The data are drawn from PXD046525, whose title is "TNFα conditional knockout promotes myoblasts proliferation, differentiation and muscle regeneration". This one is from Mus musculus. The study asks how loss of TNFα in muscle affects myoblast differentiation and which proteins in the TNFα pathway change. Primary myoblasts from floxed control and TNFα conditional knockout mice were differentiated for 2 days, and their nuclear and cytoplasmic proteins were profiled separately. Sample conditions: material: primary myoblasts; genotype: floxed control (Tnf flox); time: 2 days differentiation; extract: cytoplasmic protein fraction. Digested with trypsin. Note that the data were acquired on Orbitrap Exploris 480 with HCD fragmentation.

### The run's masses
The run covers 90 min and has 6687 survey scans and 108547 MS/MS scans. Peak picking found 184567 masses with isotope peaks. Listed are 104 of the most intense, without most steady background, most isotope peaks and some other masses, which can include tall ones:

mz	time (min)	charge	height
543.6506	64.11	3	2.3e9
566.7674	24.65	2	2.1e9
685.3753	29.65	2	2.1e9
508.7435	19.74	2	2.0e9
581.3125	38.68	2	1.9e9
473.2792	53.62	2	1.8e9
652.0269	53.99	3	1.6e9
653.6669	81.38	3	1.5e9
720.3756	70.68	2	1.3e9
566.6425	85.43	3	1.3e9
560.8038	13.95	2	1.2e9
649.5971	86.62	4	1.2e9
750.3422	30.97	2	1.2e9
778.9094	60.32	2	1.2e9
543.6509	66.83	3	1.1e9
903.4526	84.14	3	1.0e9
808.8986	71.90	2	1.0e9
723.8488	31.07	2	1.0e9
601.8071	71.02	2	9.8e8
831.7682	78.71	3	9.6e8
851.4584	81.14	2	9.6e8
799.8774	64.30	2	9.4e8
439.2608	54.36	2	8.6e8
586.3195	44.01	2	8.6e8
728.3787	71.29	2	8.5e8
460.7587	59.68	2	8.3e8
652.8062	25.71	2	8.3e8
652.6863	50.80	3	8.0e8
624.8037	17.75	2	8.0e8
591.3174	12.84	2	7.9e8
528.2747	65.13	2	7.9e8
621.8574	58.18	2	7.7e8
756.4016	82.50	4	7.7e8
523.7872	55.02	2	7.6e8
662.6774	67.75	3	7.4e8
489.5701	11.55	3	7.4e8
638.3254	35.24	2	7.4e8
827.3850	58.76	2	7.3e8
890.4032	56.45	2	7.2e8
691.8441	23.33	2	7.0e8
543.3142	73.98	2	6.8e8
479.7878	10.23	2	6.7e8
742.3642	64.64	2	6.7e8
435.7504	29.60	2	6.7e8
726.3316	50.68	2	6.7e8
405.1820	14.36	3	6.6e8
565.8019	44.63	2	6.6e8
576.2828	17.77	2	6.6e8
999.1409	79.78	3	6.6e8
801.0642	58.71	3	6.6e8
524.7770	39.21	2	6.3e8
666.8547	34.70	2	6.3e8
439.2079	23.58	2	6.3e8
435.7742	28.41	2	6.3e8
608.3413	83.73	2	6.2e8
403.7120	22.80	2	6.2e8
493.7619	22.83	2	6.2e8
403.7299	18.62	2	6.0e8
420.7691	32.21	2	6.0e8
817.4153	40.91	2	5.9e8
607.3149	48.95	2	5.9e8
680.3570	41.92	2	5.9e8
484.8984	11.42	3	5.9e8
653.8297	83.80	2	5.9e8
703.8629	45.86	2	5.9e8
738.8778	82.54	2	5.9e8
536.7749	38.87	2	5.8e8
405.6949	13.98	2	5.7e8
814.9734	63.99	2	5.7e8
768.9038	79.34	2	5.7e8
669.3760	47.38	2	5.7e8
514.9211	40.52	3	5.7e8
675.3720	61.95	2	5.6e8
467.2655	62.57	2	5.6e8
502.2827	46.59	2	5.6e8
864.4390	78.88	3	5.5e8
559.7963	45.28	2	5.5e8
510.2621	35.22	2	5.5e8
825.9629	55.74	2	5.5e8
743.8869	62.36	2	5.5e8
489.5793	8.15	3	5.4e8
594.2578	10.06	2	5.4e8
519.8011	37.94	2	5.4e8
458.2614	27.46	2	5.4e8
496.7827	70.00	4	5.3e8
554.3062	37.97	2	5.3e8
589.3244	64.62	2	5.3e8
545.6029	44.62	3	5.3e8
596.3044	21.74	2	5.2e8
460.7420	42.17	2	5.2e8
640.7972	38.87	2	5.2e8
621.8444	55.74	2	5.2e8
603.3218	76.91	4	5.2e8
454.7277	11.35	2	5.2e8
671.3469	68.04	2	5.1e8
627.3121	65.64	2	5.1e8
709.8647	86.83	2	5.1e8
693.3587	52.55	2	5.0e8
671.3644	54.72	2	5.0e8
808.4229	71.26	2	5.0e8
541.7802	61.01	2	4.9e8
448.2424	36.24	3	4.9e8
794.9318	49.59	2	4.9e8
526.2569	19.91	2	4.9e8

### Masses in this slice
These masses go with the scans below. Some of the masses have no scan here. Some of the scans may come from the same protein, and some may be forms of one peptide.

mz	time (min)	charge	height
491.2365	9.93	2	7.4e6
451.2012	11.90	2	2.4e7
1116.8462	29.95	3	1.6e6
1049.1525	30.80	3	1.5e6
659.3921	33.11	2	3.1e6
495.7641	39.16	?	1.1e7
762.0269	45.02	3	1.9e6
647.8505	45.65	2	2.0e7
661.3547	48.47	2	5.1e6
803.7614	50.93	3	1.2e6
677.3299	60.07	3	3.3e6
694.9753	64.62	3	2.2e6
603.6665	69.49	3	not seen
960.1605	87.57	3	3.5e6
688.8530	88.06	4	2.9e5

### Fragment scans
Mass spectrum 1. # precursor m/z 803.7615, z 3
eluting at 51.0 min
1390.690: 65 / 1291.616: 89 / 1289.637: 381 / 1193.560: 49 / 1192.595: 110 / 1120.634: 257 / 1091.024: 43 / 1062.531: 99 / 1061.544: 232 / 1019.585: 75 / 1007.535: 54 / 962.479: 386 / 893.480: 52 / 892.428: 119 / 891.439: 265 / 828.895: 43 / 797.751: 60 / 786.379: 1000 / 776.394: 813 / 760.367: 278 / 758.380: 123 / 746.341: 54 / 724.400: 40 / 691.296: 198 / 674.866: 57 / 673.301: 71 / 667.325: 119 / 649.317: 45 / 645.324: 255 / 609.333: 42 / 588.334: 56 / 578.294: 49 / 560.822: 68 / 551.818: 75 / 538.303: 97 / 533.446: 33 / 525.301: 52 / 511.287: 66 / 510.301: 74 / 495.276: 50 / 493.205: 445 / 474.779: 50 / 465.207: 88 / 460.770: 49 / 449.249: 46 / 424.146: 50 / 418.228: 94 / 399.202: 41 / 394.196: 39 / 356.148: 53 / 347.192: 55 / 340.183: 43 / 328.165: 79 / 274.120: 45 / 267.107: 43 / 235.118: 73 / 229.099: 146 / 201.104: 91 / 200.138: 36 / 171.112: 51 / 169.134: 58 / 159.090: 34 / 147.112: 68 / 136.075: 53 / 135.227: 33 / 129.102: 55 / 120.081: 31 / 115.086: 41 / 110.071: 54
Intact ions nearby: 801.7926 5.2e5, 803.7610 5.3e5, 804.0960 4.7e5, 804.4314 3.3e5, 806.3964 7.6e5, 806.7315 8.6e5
Sequences that fit: {"LPEGKPVQVATPMVASSEAVAAEK": "99%"}
Marked peaks:
147.112: y1 +K
347.192: y3 +AE
418.228: y4 +A
588.334: y6 +AV
891.439: y9 +SSE
962.479: y10 +A
1061.544: y11 +V
1192.595: y12 +M
1289.637: y13 +P
645.324: y13(2+)
1390.690: y14 +T
340.183: b3 +LPE
525.301: b5 +GK
474.779: b9(2+)
1019.585: b10 +A
510.301: b10(2+)
1120.634: b11 +T
560.822: b11(2+)
674.866: b13(2+) +PM
724.400: b14(2+) +V
129.102: y1-18
201.104: y4-17(2+)
394.196: y8-17(2+)
551.818: b11-18(2+)
797.751: prec-18(3+)
399.202: internal PMVA

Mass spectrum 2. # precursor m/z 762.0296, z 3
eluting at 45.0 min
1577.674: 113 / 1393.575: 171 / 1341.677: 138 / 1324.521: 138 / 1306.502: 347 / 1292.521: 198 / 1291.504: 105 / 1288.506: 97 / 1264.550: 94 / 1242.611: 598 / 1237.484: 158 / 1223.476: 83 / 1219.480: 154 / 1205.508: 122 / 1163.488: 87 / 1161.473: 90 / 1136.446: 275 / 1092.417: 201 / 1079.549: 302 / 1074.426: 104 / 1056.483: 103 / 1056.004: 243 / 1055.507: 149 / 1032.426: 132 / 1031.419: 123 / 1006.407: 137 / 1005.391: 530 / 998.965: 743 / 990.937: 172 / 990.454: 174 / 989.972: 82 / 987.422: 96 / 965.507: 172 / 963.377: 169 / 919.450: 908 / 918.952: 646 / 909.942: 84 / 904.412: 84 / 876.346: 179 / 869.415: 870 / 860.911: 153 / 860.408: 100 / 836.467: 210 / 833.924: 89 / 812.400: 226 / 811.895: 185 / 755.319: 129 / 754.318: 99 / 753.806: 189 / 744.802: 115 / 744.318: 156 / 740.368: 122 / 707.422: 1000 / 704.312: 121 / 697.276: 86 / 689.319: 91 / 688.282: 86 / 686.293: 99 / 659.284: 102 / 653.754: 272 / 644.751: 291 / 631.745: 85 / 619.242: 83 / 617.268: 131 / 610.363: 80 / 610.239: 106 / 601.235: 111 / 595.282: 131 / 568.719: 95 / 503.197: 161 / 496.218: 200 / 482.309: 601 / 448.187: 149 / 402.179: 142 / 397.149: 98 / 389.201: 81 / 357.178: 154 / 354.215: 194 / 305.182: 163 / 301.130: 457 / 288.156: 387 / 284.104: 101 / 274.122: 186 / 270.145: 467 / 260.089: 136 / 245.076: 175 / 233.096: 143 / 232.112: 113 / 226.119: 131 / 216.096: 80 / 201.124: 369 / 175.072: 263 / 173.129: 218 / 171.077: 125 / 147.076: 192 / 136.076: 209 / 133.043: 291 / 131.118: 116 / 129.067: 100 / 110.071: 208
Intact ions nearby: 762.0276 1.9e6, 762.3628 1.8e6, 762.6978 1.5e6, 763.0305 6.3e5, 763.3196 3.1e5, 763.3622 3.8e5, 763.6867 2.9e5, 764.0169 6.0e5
Sequences that fit: {"SSLC(cam)VN(deam)GSHVYNEEPQPPLR": "75%"}
Marked peaks:
482.309: y4
610.363: y5 +Q
707.422: y6 +P
354.215: y6(2+)
836.467: y7 +E
965.507: y8 +E
1079.549: y9 +N
1242.611: y10 +Y
1341.677: y11 +V
811.895: y14(2+) +GSH
869.415: y15(2+) +N(deam)
918.952: y16(2+) +V
998.965: y17(2+) +C(cam)
1055.507: y18(2+) +L
175.072: b2 +SS
288.156: b3 +L
448.187: b4 +C(cam)
1577.674: b14
860.408: y15-18(2+)
860.911: y15-17(2+)
909.942: y16-18(2+)
990.454: y17-17(2+)
270.145: b3-18
147.076: a2
173.129: internal SL-28
201.124: internal SL
226.119: internal PQ
260.089: internal N(deam)GS
274.122: internal LC(cam)
397.149: internal N(deam)GSH
110.071: imm H
133.043: imm C(cam)
136.076: imm Y
812.400: y14(2+) isotope
919.450: y16(2+) isotope
1056.004: y18(2+) isotope

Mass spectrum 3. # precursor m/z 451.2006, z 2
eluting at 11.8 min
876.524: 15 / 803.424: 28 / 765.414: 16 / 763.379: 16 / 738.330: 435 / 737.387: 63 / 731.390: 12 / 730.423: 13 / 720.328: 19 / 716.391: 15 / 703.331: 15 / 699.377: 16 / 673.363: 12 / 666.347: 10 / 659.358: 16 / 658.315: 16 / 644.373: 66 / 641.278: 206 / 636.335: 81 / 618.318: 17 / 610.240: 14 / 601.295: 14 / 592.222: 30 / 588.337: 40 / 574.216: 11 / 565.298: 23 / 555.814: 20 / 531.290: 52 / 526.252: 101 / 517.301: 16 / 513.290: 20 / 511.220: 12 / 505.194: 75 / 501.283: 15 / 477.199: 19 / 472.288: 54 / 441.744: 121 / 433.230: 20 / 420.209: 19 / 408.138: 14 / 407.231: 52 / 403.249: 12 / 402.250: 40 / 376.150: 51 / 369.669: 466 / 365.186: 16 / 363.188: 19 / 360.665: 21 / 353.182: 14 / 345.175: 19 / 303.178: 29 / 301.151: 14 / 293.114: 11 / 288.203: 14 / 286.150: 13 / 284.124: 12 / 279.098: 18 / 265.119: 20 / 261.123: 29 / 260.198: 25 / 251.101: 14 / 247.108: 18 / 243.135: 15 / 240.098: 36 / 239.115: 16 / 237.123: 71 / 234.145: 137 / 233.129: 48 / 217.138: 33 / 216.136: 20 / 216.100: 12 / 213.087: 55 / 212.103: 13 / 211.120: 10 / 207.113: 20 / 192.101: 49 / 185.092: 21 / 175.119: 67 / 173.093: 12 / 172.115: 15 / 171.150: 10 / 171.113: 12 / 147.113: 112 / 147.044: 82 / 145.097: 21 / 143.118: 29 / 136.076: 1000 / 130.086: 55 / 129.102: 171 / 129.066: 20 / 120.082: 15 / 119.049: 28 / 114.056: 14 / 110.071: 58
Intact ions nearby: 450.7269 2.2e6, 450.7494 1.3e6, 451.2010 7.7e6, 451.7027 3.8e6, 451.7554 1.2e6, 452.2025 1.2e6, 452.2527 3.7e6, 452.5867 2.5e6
Sequences that fit: {"YPDYESK": "99%"}
Marked peaks:
147.113: y1 +K
234.145: y2 +S
363.188: y3 +E
526.252: y4 +Y
641.278: y5 +D
738.330: y6 +P
369.669: y6(2+)
261.123: b2 +YP
376.150: b3 +D
129.102: y1-18
130.086: y1-17
216.136: y2-18
345.175: y3-18
360.665: y6-18(2+)
233.129: a2
185.092: internal PD-28
213.087: internal PD
251.101: internal DY-28
265.119: internal YE-28
279.098: internal DY
293.114: internal YE
408.138: internal DYE
505.194: internal PDYE
592.222: internal PDYES
136.076: imm Y
Further peaks fit a co-eluting peptide: VSQAAADLK (2+, m/z 451.75): y2 260.198, y5 517.301, y6 588.337, y7 716.391, y8 803.424

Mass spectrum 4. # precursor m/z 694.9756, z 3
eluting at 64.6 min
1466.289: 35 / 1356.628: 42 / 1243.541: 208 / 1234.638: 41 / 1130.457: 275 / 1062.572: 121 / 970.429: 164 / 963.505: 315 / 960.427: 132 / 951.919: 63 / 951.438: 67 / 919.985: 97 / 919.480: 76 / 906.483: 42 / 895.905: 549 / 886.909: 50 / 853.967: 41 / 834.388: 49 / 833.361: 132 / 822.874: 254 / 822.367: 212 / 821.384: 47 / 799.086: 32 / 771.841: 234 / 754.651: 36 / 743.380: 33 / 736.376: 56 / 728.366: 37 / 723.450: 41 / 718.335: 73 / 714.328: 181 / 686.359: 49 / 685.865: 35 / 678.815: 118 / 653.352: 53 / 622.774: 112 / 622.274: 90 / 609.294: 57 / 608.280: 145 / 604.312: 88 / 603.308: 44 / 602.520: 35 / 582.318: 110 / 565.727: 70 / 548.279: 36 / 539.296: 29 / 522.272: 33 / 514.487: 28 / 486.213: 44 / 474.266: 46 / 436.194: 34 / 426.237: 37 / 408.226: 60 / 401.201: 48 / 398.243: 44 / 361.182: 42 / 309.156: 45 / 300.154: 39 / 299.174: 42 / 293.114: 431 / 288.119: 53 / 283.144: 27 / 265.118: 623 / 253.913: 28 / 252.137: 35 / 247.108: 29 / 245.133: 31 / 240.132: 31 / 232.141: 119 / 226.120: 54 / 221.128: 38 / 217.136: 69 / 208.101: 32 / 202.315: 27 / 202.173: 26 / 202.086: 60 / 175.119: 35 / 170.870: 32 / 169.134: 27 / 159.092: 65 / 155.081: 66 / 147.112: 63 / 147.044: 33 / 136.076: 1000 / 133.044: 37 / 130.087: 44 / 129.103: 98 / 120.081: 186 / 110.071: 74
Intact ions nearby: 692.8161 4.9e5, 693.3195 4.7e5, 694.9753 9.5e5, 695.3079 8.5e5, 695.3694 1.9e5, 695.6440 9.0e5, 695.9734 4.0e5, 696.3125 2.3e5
Sequences that fit: {"YEFTDALLC(cam)HDDELEGR": "99%"}
Marked peaks:
175.119: y1 +R
232.141: y2 +G
361.182: y3 +E
474.266: y4 +L
603.308: y5 +E
718.335: y6 +D
833.361: y7 +D
970.429: y8 +H
1130.457: y9 +C(cam)
565.727: y9(2+)
1243.541: y10 +L
622.274: y10(2+)
1356.628: y11 +L
678.815: y11(2+)
714.328: y12(2+) +A
771.841: y13(2+) +D
822.367: y14(2+) +T
895.905: y15(2+) +F
960.427: y16(2+) +E
293.114: b2 +YE
886.909: y15-18(2+)
951.438: y16-18(2+)
951.919: y16-17(2+)
265.118: a2
288.119: internal TDA
300.154: internal DAL
401.201: internal TDAL
110.071: imm H
120.081: imm F
133.044: imm C(cam)
136.076: imm Y
622.774: y10(2+) isotope
822.874: y14(2+) isotope

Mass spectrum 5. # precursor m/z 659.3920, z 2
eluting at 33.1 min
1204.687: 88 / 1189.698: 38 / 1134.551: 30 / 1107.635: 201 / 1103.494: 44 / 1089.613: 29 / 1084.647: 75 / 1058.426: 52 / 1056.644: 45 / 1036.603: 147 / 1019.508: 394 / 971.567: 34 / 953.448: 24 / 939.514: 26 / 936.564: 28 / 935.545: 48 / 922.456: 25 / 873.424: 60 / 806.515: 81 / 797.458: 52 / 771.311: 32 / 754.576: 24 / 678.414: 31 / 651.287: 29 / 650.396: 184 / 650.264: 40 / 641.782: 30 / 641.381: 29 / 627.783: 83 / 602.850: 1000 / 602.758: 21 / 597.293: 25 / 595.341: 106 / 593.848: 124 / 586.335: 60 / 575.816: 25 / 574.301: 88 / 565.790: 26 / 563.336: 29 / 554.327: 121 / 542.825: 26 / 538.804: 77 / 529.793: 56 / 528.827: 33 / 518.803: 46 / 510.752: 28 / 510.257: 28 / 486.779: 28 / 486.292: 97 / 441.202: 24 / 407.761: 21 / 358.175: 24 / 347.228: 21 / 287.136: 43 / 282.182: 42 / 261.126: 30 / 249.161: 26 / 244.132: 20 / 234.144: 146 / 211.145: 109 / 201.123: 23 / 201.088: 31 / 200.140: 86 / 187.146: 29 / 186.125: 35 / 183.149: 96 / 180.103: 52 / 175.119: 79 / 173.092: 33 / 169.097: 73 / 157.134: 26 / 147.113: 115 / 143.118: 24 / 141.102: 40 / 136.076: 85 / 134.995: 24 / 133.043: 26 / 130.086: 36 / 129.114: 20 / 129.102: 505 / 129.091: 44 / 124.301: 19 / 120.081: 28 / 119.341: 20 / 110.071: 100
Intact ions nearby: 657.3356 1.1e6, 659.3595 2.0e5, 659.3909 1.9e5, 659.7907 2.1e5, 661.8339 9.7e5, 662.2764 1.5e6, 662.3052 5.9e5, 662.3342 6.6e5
Sequences that fit: no peptide assigned

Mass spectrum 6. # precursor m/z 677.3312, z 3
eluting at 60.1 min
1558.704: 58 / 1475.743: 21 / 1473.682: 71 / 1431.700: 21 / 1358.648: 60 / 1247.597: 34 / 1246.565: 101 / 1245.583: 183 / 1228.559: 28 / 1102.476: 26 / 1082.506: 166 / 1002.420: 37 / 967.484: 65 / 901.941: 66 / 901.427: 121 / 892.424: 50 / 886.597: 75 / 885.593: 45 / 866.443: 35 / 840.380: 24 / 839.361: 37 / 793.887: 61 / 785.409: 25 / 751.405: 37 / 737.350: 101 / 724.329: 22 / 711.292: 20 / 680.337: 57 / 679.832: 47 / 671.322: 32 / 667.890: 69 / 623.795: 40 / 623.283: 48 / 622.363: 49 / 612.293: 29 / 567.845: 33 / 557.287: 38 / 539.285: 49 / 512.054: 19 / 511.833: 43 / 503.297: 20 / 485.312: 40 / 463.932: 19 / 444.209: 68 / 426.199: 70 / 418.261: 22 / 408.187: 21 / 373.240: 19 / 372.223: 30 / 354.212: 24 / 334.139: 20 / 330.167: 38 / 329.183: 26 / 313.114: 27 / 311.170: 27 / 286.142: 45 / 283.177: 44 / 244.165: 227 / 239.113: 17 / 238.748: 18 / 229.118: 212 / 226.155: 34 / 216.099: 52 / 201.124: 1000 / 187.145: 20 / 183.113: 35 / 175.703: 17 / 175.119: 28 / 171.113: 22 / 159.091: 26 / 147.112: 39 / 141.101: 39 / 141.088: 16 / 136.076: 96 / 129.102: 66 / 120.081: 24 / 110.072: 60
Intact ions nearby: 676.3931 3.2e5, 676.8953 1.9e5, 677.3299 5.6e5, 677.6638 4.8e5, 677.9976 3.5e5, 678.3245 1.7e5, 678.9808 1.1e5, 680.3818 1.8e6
Sequences that fit: {"DLGGTLDLYDTDEHLQPK": "99%"}
Marked peaks:
147.112: y1 +K
244.165: y2 +P
372.223: y3 +Q
485.312: y4 +L
622.363: y5 +H
751.405: y6 +E
866.443: y7 +D
967.484: y8 +T
1082.506: y9 +D
1245.583: y10 +Y
623.283: y10(2+)
1358.648: y11 +L
679.832: y11(2+)
1473.682: y12 +D
737.350: y12(2+)
793.887: y13(2+) +L
901.427: y16(2+) +GGT
229.118: b2 +DL
286.142: b3 +G
444.209: b5 +GT
557.287: b6 +L
785.409: b8 +DL
129.102: y1-18
226.155: y2-18
354.212: y3-18
1228.559: y10-17
892.424: y16-18(2+)
426.199: b5-18
539.285: b6-18
201.124: a2
671.322: prec-18(3+)
171.113: internal LG
216.099: internal GGT
329.183: internal LGGT
330.167: internal TLD
110.072: imm H
136.076: imm Y
680.337: y11(2+) isotope

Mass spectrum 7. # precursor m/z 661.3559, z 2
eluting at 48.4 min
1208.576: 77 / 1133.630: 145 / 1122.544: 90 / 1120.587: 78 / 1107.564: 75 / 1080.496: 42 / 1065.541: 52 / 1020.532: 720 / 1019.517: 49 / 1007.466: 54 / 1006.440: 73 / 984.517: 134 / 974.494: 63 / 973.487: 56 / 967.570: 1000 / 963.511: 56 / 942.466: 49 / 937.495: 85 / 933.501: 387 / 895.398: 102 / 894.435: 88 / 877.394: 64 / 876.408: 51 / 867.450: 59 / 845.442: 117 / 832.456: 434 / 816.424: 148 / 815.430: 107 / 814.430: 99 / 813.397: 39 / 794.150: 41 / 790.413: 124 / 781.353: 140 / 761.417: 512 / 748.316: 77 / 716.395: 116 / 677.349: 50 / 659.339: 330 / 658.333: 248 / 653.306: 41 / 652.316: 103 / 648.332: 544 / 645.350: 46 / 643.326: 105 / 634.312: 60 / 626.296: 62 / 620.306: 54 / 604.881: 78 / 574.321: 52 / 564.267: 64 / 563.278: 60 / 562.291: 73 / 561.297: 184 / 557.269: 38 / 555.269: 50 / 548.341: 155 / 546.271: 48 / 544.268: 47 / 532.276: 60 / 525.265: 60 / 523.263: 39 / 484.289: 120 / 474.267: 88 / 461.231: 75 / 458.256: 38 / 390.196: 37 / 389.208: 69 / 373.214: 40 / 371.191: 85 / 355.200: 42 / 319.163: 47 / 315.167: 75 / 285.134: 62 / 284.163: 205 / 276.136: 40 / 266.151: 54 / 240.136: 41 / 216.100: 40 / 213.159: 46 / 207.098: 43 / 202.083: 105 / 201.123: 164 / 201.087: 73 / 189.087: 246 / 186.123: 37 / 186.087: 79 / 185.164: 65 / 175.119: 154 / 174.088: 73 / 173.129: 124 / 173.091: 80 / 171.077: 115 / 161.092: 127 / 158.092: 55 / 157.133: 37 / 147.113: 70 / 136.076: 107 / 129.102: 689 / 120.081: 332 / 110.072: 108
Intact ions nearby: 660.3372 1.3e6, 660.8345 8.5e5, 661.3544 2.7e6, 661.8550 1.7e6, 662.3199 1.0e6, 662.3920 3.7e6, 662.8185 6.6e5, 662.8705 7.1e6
Sequences that fit: {"TSLSTALSSGLER": "99%"}
Marked peaks:
175.119: y1 +R
474.267: y4 +GLE
648.332: y6 +SS
832.456: y8 +AL
933.501: y9 +T
1020.532: y10 +S
1133.630: y11 +L
189.087: b2 +TS
389.208: b4 +LS
561.297: b6 +TA
158.092: y1-17
544.268: y5-17
815.430: y8-17
458.256: y9-18(2+)
171.077: b2-18
284.163: b3-18
371.191: b4-18
161.092: a2

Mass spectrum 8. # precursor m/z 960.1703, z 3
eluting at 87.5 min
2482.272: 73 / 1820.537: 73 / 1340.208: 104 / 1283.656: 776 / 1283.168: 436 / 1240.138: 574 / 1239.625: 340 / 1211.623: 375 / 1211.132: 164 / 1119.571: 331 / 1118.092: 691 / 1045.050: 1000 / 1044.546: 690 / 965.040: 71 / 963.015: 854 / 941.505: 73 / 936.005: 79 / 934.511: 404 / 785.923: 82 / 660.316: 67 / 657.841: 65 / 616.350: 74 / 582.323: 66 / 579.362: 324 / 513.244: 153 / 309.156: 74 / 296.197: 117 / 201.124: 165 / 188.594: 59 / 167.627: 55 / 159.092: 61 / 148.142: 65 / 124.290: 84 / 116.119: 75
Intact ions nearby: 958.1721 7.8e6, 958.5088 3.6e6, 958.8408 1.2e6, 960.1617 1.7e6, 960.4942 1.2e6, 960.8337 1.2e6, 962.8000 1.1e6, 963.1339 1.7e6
Sequences that fit: {"LSISGWFYGPSLTRPPTYFEPPIPR": "90%"}
Marked peaks:
579.362: y5
1119.571: y9
785.923: y13(2+)
934.511: y16(2+) +PSL
963.015: y17(2+) +G
1044.546: y18(2+) +Y
1118.092: y19(2+) +F
1211.132: y20(2+) +W
1239.625: y21(2+) +G
1283.168: y22(2+) +S
201.124: b2 +LS
296.197: b3-18
159.092: imm W
1045.050: y18(2+) isotope
1211.623: y20(2+) isotope

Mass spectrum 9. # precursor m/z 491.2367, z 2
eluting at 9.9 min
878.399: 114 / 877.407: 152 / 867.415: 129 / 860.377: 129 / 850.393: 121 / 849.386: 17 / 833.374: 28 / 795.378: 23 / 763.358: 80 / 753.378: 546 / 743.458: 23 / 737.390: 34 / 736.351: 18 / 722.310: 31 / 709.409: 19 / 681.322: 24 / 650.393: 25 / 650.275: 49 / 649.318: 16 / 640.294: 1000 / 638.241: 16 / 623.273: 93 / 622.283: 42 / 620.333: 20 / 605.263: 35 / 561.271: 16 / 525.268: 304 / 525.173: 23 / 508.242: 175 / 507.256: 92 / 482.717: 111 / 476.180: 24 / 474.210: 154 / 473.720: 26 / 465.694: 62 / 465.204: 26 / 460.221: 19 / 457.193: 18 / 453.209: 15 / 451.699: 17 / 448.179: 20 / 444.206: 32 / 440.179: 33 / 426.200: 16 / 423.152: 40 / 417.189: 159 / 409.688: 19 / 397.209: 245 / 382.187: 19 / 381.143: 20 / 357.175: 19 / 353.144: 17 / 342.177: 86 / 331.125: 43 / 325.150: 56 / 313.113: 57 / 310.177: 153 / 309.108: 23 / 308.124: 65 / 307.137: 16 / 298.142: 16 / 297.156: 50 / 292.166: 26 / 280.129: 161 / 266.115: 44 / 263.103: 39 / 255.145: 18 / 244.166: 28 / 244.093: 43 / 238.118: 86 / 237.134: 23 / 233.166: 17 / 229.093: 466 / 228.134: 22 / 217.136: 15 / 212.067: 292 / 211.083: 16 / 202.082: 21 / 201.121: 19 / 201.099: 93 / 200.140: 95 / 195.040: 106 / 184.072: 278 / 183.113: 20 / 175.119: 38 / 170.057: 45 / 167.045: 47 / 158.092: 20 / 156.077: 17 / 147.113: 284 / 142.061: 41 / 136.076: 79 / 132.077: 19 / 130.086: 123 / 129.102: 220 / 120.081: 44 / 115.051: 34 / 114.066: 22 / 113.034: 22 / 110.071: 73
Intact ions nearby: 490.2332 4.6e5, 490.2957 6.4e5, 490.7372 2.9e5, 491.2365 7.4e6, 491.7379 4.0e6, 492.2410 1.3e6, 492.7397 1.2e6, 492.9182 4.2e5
Sequences that fit: {"NNIDQSYK": "99%"}
Marked peaks:
147.113: y1 +K
310.177: y2 +Y
397.209: y3 +S
525.268: y4 +Q
640.294: y5 +D
753.378: y6 +I
867.415: y7 +N
229.093: b2 +NN
342.177: b3 +I
129.102: y1-18
130.086: y1-17
292.166: y2-18
507.256: y4-18
508.242: y4-17
622.283: y5-18
623.273: y5-17
736.351: y6-17
850.393: y7-17
211.083: b2-18
212.067: b2-17
325.150: b3-17
440.179: b4-17
201.099: a2
200.140: internal NI-28
228.134: internal NI
244.093: internal DQ
313.113: internal DQS-18
331.125: internal DQS
357.175: internal IDQ
444.206: internal IDQS
136.076: imm Y

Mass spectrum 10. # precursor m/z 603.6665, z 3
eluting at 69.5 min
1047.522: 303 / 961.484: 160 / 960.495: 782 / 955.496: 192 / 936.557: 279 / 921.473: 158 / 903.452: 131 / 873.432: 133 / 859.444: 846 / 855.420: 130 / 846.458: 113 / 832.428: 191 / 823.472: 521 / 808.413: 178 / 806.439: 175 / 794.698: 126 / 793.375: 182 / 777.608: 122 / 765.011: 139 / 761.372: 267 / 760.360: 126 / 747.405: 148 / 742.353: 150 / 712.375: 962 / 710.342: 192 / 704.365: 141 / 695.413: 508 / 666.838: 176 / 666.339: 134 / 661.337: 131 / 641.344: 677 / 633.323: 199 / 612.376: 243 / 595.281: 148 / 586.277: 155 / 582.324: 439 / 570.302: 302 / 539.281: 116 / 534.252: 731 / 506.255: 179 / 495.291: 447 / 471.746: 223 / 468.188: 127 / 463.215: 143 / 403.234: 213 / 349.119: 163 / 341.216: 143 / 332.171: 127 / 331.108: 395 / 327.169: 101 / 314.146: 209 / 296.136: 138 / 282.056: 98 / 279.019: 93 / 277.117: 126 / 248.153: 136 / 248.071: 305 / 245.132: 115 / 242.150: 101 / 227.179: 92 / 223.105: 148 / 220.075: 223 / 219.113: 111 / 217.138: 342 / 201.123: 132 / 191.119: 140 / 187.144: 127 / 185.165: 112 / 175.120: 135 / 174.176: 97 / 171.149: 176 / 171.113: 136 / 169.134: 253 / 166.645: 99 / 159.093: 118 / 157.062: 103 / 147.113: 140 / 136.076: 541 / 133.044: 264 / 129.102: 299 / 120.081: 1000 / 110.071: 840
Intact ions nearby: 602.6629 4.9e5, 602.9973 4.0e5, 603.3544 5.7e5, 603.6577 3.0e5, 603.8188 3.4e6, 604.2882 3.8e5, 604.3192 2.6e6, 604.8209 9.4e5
Sequences that fit: {"IMETSPTLLQISPGPPK": "99%"}
Marked peaks:
147.113: y1 +K
341.216: y3 +PP
171.113: y3(2+)
495.291: y5 +PG
248.153: y5(2+)
582.324: y6 +S
695.413: y7 +I
823.472: y8 +Q
936.557: y9 +L
245.132: b2 +IM
760.360: b7
873.432: b8 +L
129.102: y1-18
806.439: y8-17
403.234: y8-18(2+)
742.353: b7-18
855.420: b8-18
217.138: a2

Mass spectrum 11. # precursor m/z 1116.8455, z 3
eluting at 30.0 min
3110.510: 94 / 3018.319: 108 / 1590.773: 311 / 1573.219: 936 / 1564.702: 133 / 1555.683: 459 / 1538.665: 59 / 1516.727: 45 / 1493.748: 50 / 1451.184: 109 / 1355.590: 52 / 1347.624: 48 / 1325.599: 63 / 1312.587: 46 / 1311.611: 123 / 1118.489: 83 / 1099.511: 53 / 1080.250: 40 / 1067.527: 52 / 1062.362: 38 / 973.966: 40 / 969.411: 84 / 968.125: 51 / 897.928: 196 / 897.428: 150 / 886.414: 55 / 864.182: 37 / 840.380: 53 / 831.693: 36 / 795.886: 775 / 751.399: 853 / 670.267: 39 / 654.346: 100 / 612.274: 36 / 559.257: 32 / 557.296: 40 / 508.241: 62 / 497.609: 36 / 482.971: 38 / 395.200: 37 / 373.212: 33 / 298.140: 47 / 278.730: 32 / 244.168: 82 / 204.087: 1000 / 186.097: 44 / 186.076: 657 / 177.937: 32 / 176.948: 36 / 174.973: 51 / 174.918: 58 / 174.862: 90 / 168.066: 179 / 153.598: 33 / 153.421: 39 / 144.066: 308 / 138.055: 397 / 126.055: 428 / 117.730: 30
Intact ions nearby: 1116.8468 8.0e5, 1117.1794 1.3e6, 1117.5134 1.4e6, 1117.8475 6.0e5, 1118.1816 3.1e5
Sequences that fit: {"DEPAEQGELKEEAEPPAEETSQPPPSEPK with O-linked sugar of composition HexNAc1 (+203.079 Da) (unlocalised)": "90%"}
Marked peaks:
244.168: y2 +PK
373.212: y3 +E
557.296: y5 +PS
654.346: y6 +P
751.399: y7 +P
1067.527: y10 +TSQ
1325.599: y12 +EE
1590.773: y15 +PPA
795.886: y15(2+)
1451.184: y27(2+)
670.267: b6
969.411: b9 +GEL
1355.590: b12 +KEE
1555.683: b14 +AE
1538.665: b14-17
138.055: HexNAc fragment
144.066: HexNAc fragment
168.066: HexNAc-2H2O
186.076: HexNAc-H2O
204.087: HexNAc
1573.219: Y0(2+)
298.140: internal EPA
508.241: internal PPPSE

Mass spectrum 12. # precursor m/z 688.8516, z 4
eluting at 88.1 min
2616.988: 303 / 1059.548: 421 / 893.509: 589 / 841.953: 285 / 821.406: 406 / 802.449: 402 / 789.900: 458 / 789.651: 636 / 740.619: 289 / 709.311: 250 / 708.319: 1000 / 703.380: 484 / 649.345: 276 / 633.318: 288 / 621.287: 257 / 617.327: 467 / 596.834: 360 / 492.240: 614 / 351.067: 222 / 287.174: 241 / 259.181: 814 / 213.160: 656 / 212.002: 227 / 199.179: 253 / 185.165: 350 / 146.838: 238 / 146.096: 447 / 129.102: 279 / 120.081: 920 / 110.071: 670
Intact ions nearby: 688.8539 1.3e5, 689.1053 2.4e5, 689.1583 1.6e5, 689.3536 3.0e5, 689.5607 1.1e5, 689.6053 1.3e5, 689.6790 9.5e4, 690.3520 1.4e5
Sequences that fit: {"LVFFEVSPVSFHQVSEVLSEETSR": "60%"}
Marked peaks:
492.240: y4
621.287: y5 +E
708.319: y6 +S
821.406: y7 +L
213.160: b2 +LV
185.165: a2
110.071: imm H
120.081: imm F

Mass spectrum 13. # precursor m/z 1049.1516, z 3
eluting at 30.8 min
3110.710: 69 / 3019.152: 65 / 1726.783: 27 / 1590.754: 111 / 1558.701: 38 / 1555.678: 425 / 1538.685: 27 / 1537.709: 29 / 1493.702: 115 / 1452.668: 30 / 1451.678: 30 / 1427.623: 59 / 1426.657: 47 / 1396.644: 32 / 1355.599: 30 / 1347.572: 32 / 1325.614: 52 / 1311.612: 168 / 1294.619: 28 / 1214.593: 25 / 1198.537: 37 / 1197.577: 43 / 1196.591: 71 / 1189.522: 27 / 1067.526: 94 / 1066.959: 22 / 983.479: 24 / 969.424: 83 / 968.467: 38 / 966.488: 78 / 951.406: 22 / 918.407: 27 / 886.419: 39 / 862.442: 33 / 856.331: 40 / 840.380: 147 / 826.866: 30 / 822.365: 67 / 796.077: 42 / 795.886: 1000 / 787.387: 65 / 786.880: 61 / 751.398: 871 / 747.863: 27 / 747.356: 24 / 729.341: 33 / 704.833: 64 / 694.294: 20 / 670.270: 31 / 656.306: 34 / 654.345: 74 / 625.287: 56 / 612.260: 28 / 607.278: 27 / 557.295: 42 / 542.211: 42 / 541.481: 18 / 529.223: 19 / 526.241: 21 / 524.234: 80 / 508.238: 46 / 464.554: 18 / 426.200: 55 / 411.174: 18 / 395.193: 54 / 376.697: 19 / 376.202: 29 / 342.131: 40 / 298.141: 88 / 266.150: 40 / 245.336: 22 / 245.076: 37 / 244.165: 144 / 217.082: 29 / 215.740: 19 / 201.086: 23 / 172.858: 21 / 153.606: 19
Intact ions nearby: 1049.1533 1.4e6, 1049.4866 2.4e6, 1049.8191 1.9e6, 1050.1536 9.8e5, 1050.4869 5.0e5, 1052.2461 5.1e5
Sequences that fit: {"DEPAEQGELKEEAEPPAEETSQPPPSEPK": "99%"}
Marked peaks:
244.165: y2 +PK
557.295: y5 +PSE
654.345: y6 +P
751.398: y7 +P
376.202: y7(2+)
966.488: y9 +SQ
1067.526: y10 +T
1196.591: y11 +E
1325.614: y12 +E
1396.644: y13 +A
1493.702: y14 +P
747.356: y14(2+)
1590.754: y15 +P
795.886: y15(2+)
245.076: b2 +DE
342.131: b3 +P
542.211: b5 +AE
670.270: b6 +Q
856.331: b8 +GE
969.424: b9 +L
1355.599: b12 +KEE
1426.657: b13 +A
1555.678: b14 +E
826.866: b15(2+) +P
862.442: y8-17
786.880: y15-18(2+)
787.387: y15-17(2+)
951.406: b9-18
1189.522: b22-17(2+)
217.082: a2
201.086: internal AE
266.150: internal PPA
298.141: internal EPA
395.193: internal AEPP
426.200: internal PAEQ
508.238: internal PPPSE
524.234: internal PPAEE
612.260: internal PAEQGE
625.287: internal PPAEET
747.863: y14(2+) isotope

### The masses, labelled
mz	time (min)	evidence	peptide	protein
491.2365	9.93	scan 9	NNIDQSYK	Dhrs7
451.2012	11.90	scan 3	YPDYESK	Hyou1
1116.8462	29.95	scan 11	DEPAEQGELKEEAEPPAEETSQPPPSEPK, carrying O-linked sugar of composition HexNAc1 (+203.079 Da) at an undetermined site	Hyou1
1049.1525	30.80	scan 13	DEPAEQGELKEEAEPPAEETSQPPPSEPK	Hyou1
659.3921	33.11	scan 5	unlabelled	-
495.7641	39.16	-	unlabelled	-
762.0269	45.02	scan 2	SSLC(cam)VN(deam)GSHVYNEEPQPPLR (uncertain)	Rab11fip5, if the peptide is right
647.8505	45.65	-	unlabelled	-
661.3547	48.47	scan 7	TSLSTALSSGLER	Rab11fip5
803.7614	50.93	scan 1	LPEGKPVQVATPMVASSEAVAAEK	Rab11fip5
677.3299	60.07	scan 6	DLGGTLDLYDTDEHLQPK	Ogfod1
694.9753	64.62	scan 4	YEFTDALLC(cam)HDDELEGR	Ogfod1
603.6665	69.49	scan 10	IMETSPTLLQISPGPPK	Rab11fip5
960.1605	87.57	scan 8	LSISGWFYGPSLTRPPTYFEPPIPR	Ogfod1
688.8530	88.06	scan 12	LVFFEVSPVSFHQVSEVLSEETSR (uncertain)	Ogfod1, if the peptide is right

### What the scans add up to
- Scans 1, 7 and 10: 3 peptides of Rab11 family-interacting protein 5 (Rab11fip5, Q8R361). These scans cover residues 424-447, 538-550 and 629-645 of its 645 residues. Scan 2 may belong here too.
- Scans 3, 11 and 13: 2 peptides of Hypoxia up-regulated protein 1 (Hyou1, Q9JKR6). These scans cover residues 531-537 and 614-642 of its 999 residues.
- Scans 4, 6 and 8: 3 peptides of Prolyl 3-hydroxylase OGFOD1 (Ogfod1, Q3U0K8). These scans cover residues 146-162, 177-194 and 231-255 of its 545 residues. Scan 12 may belong here too.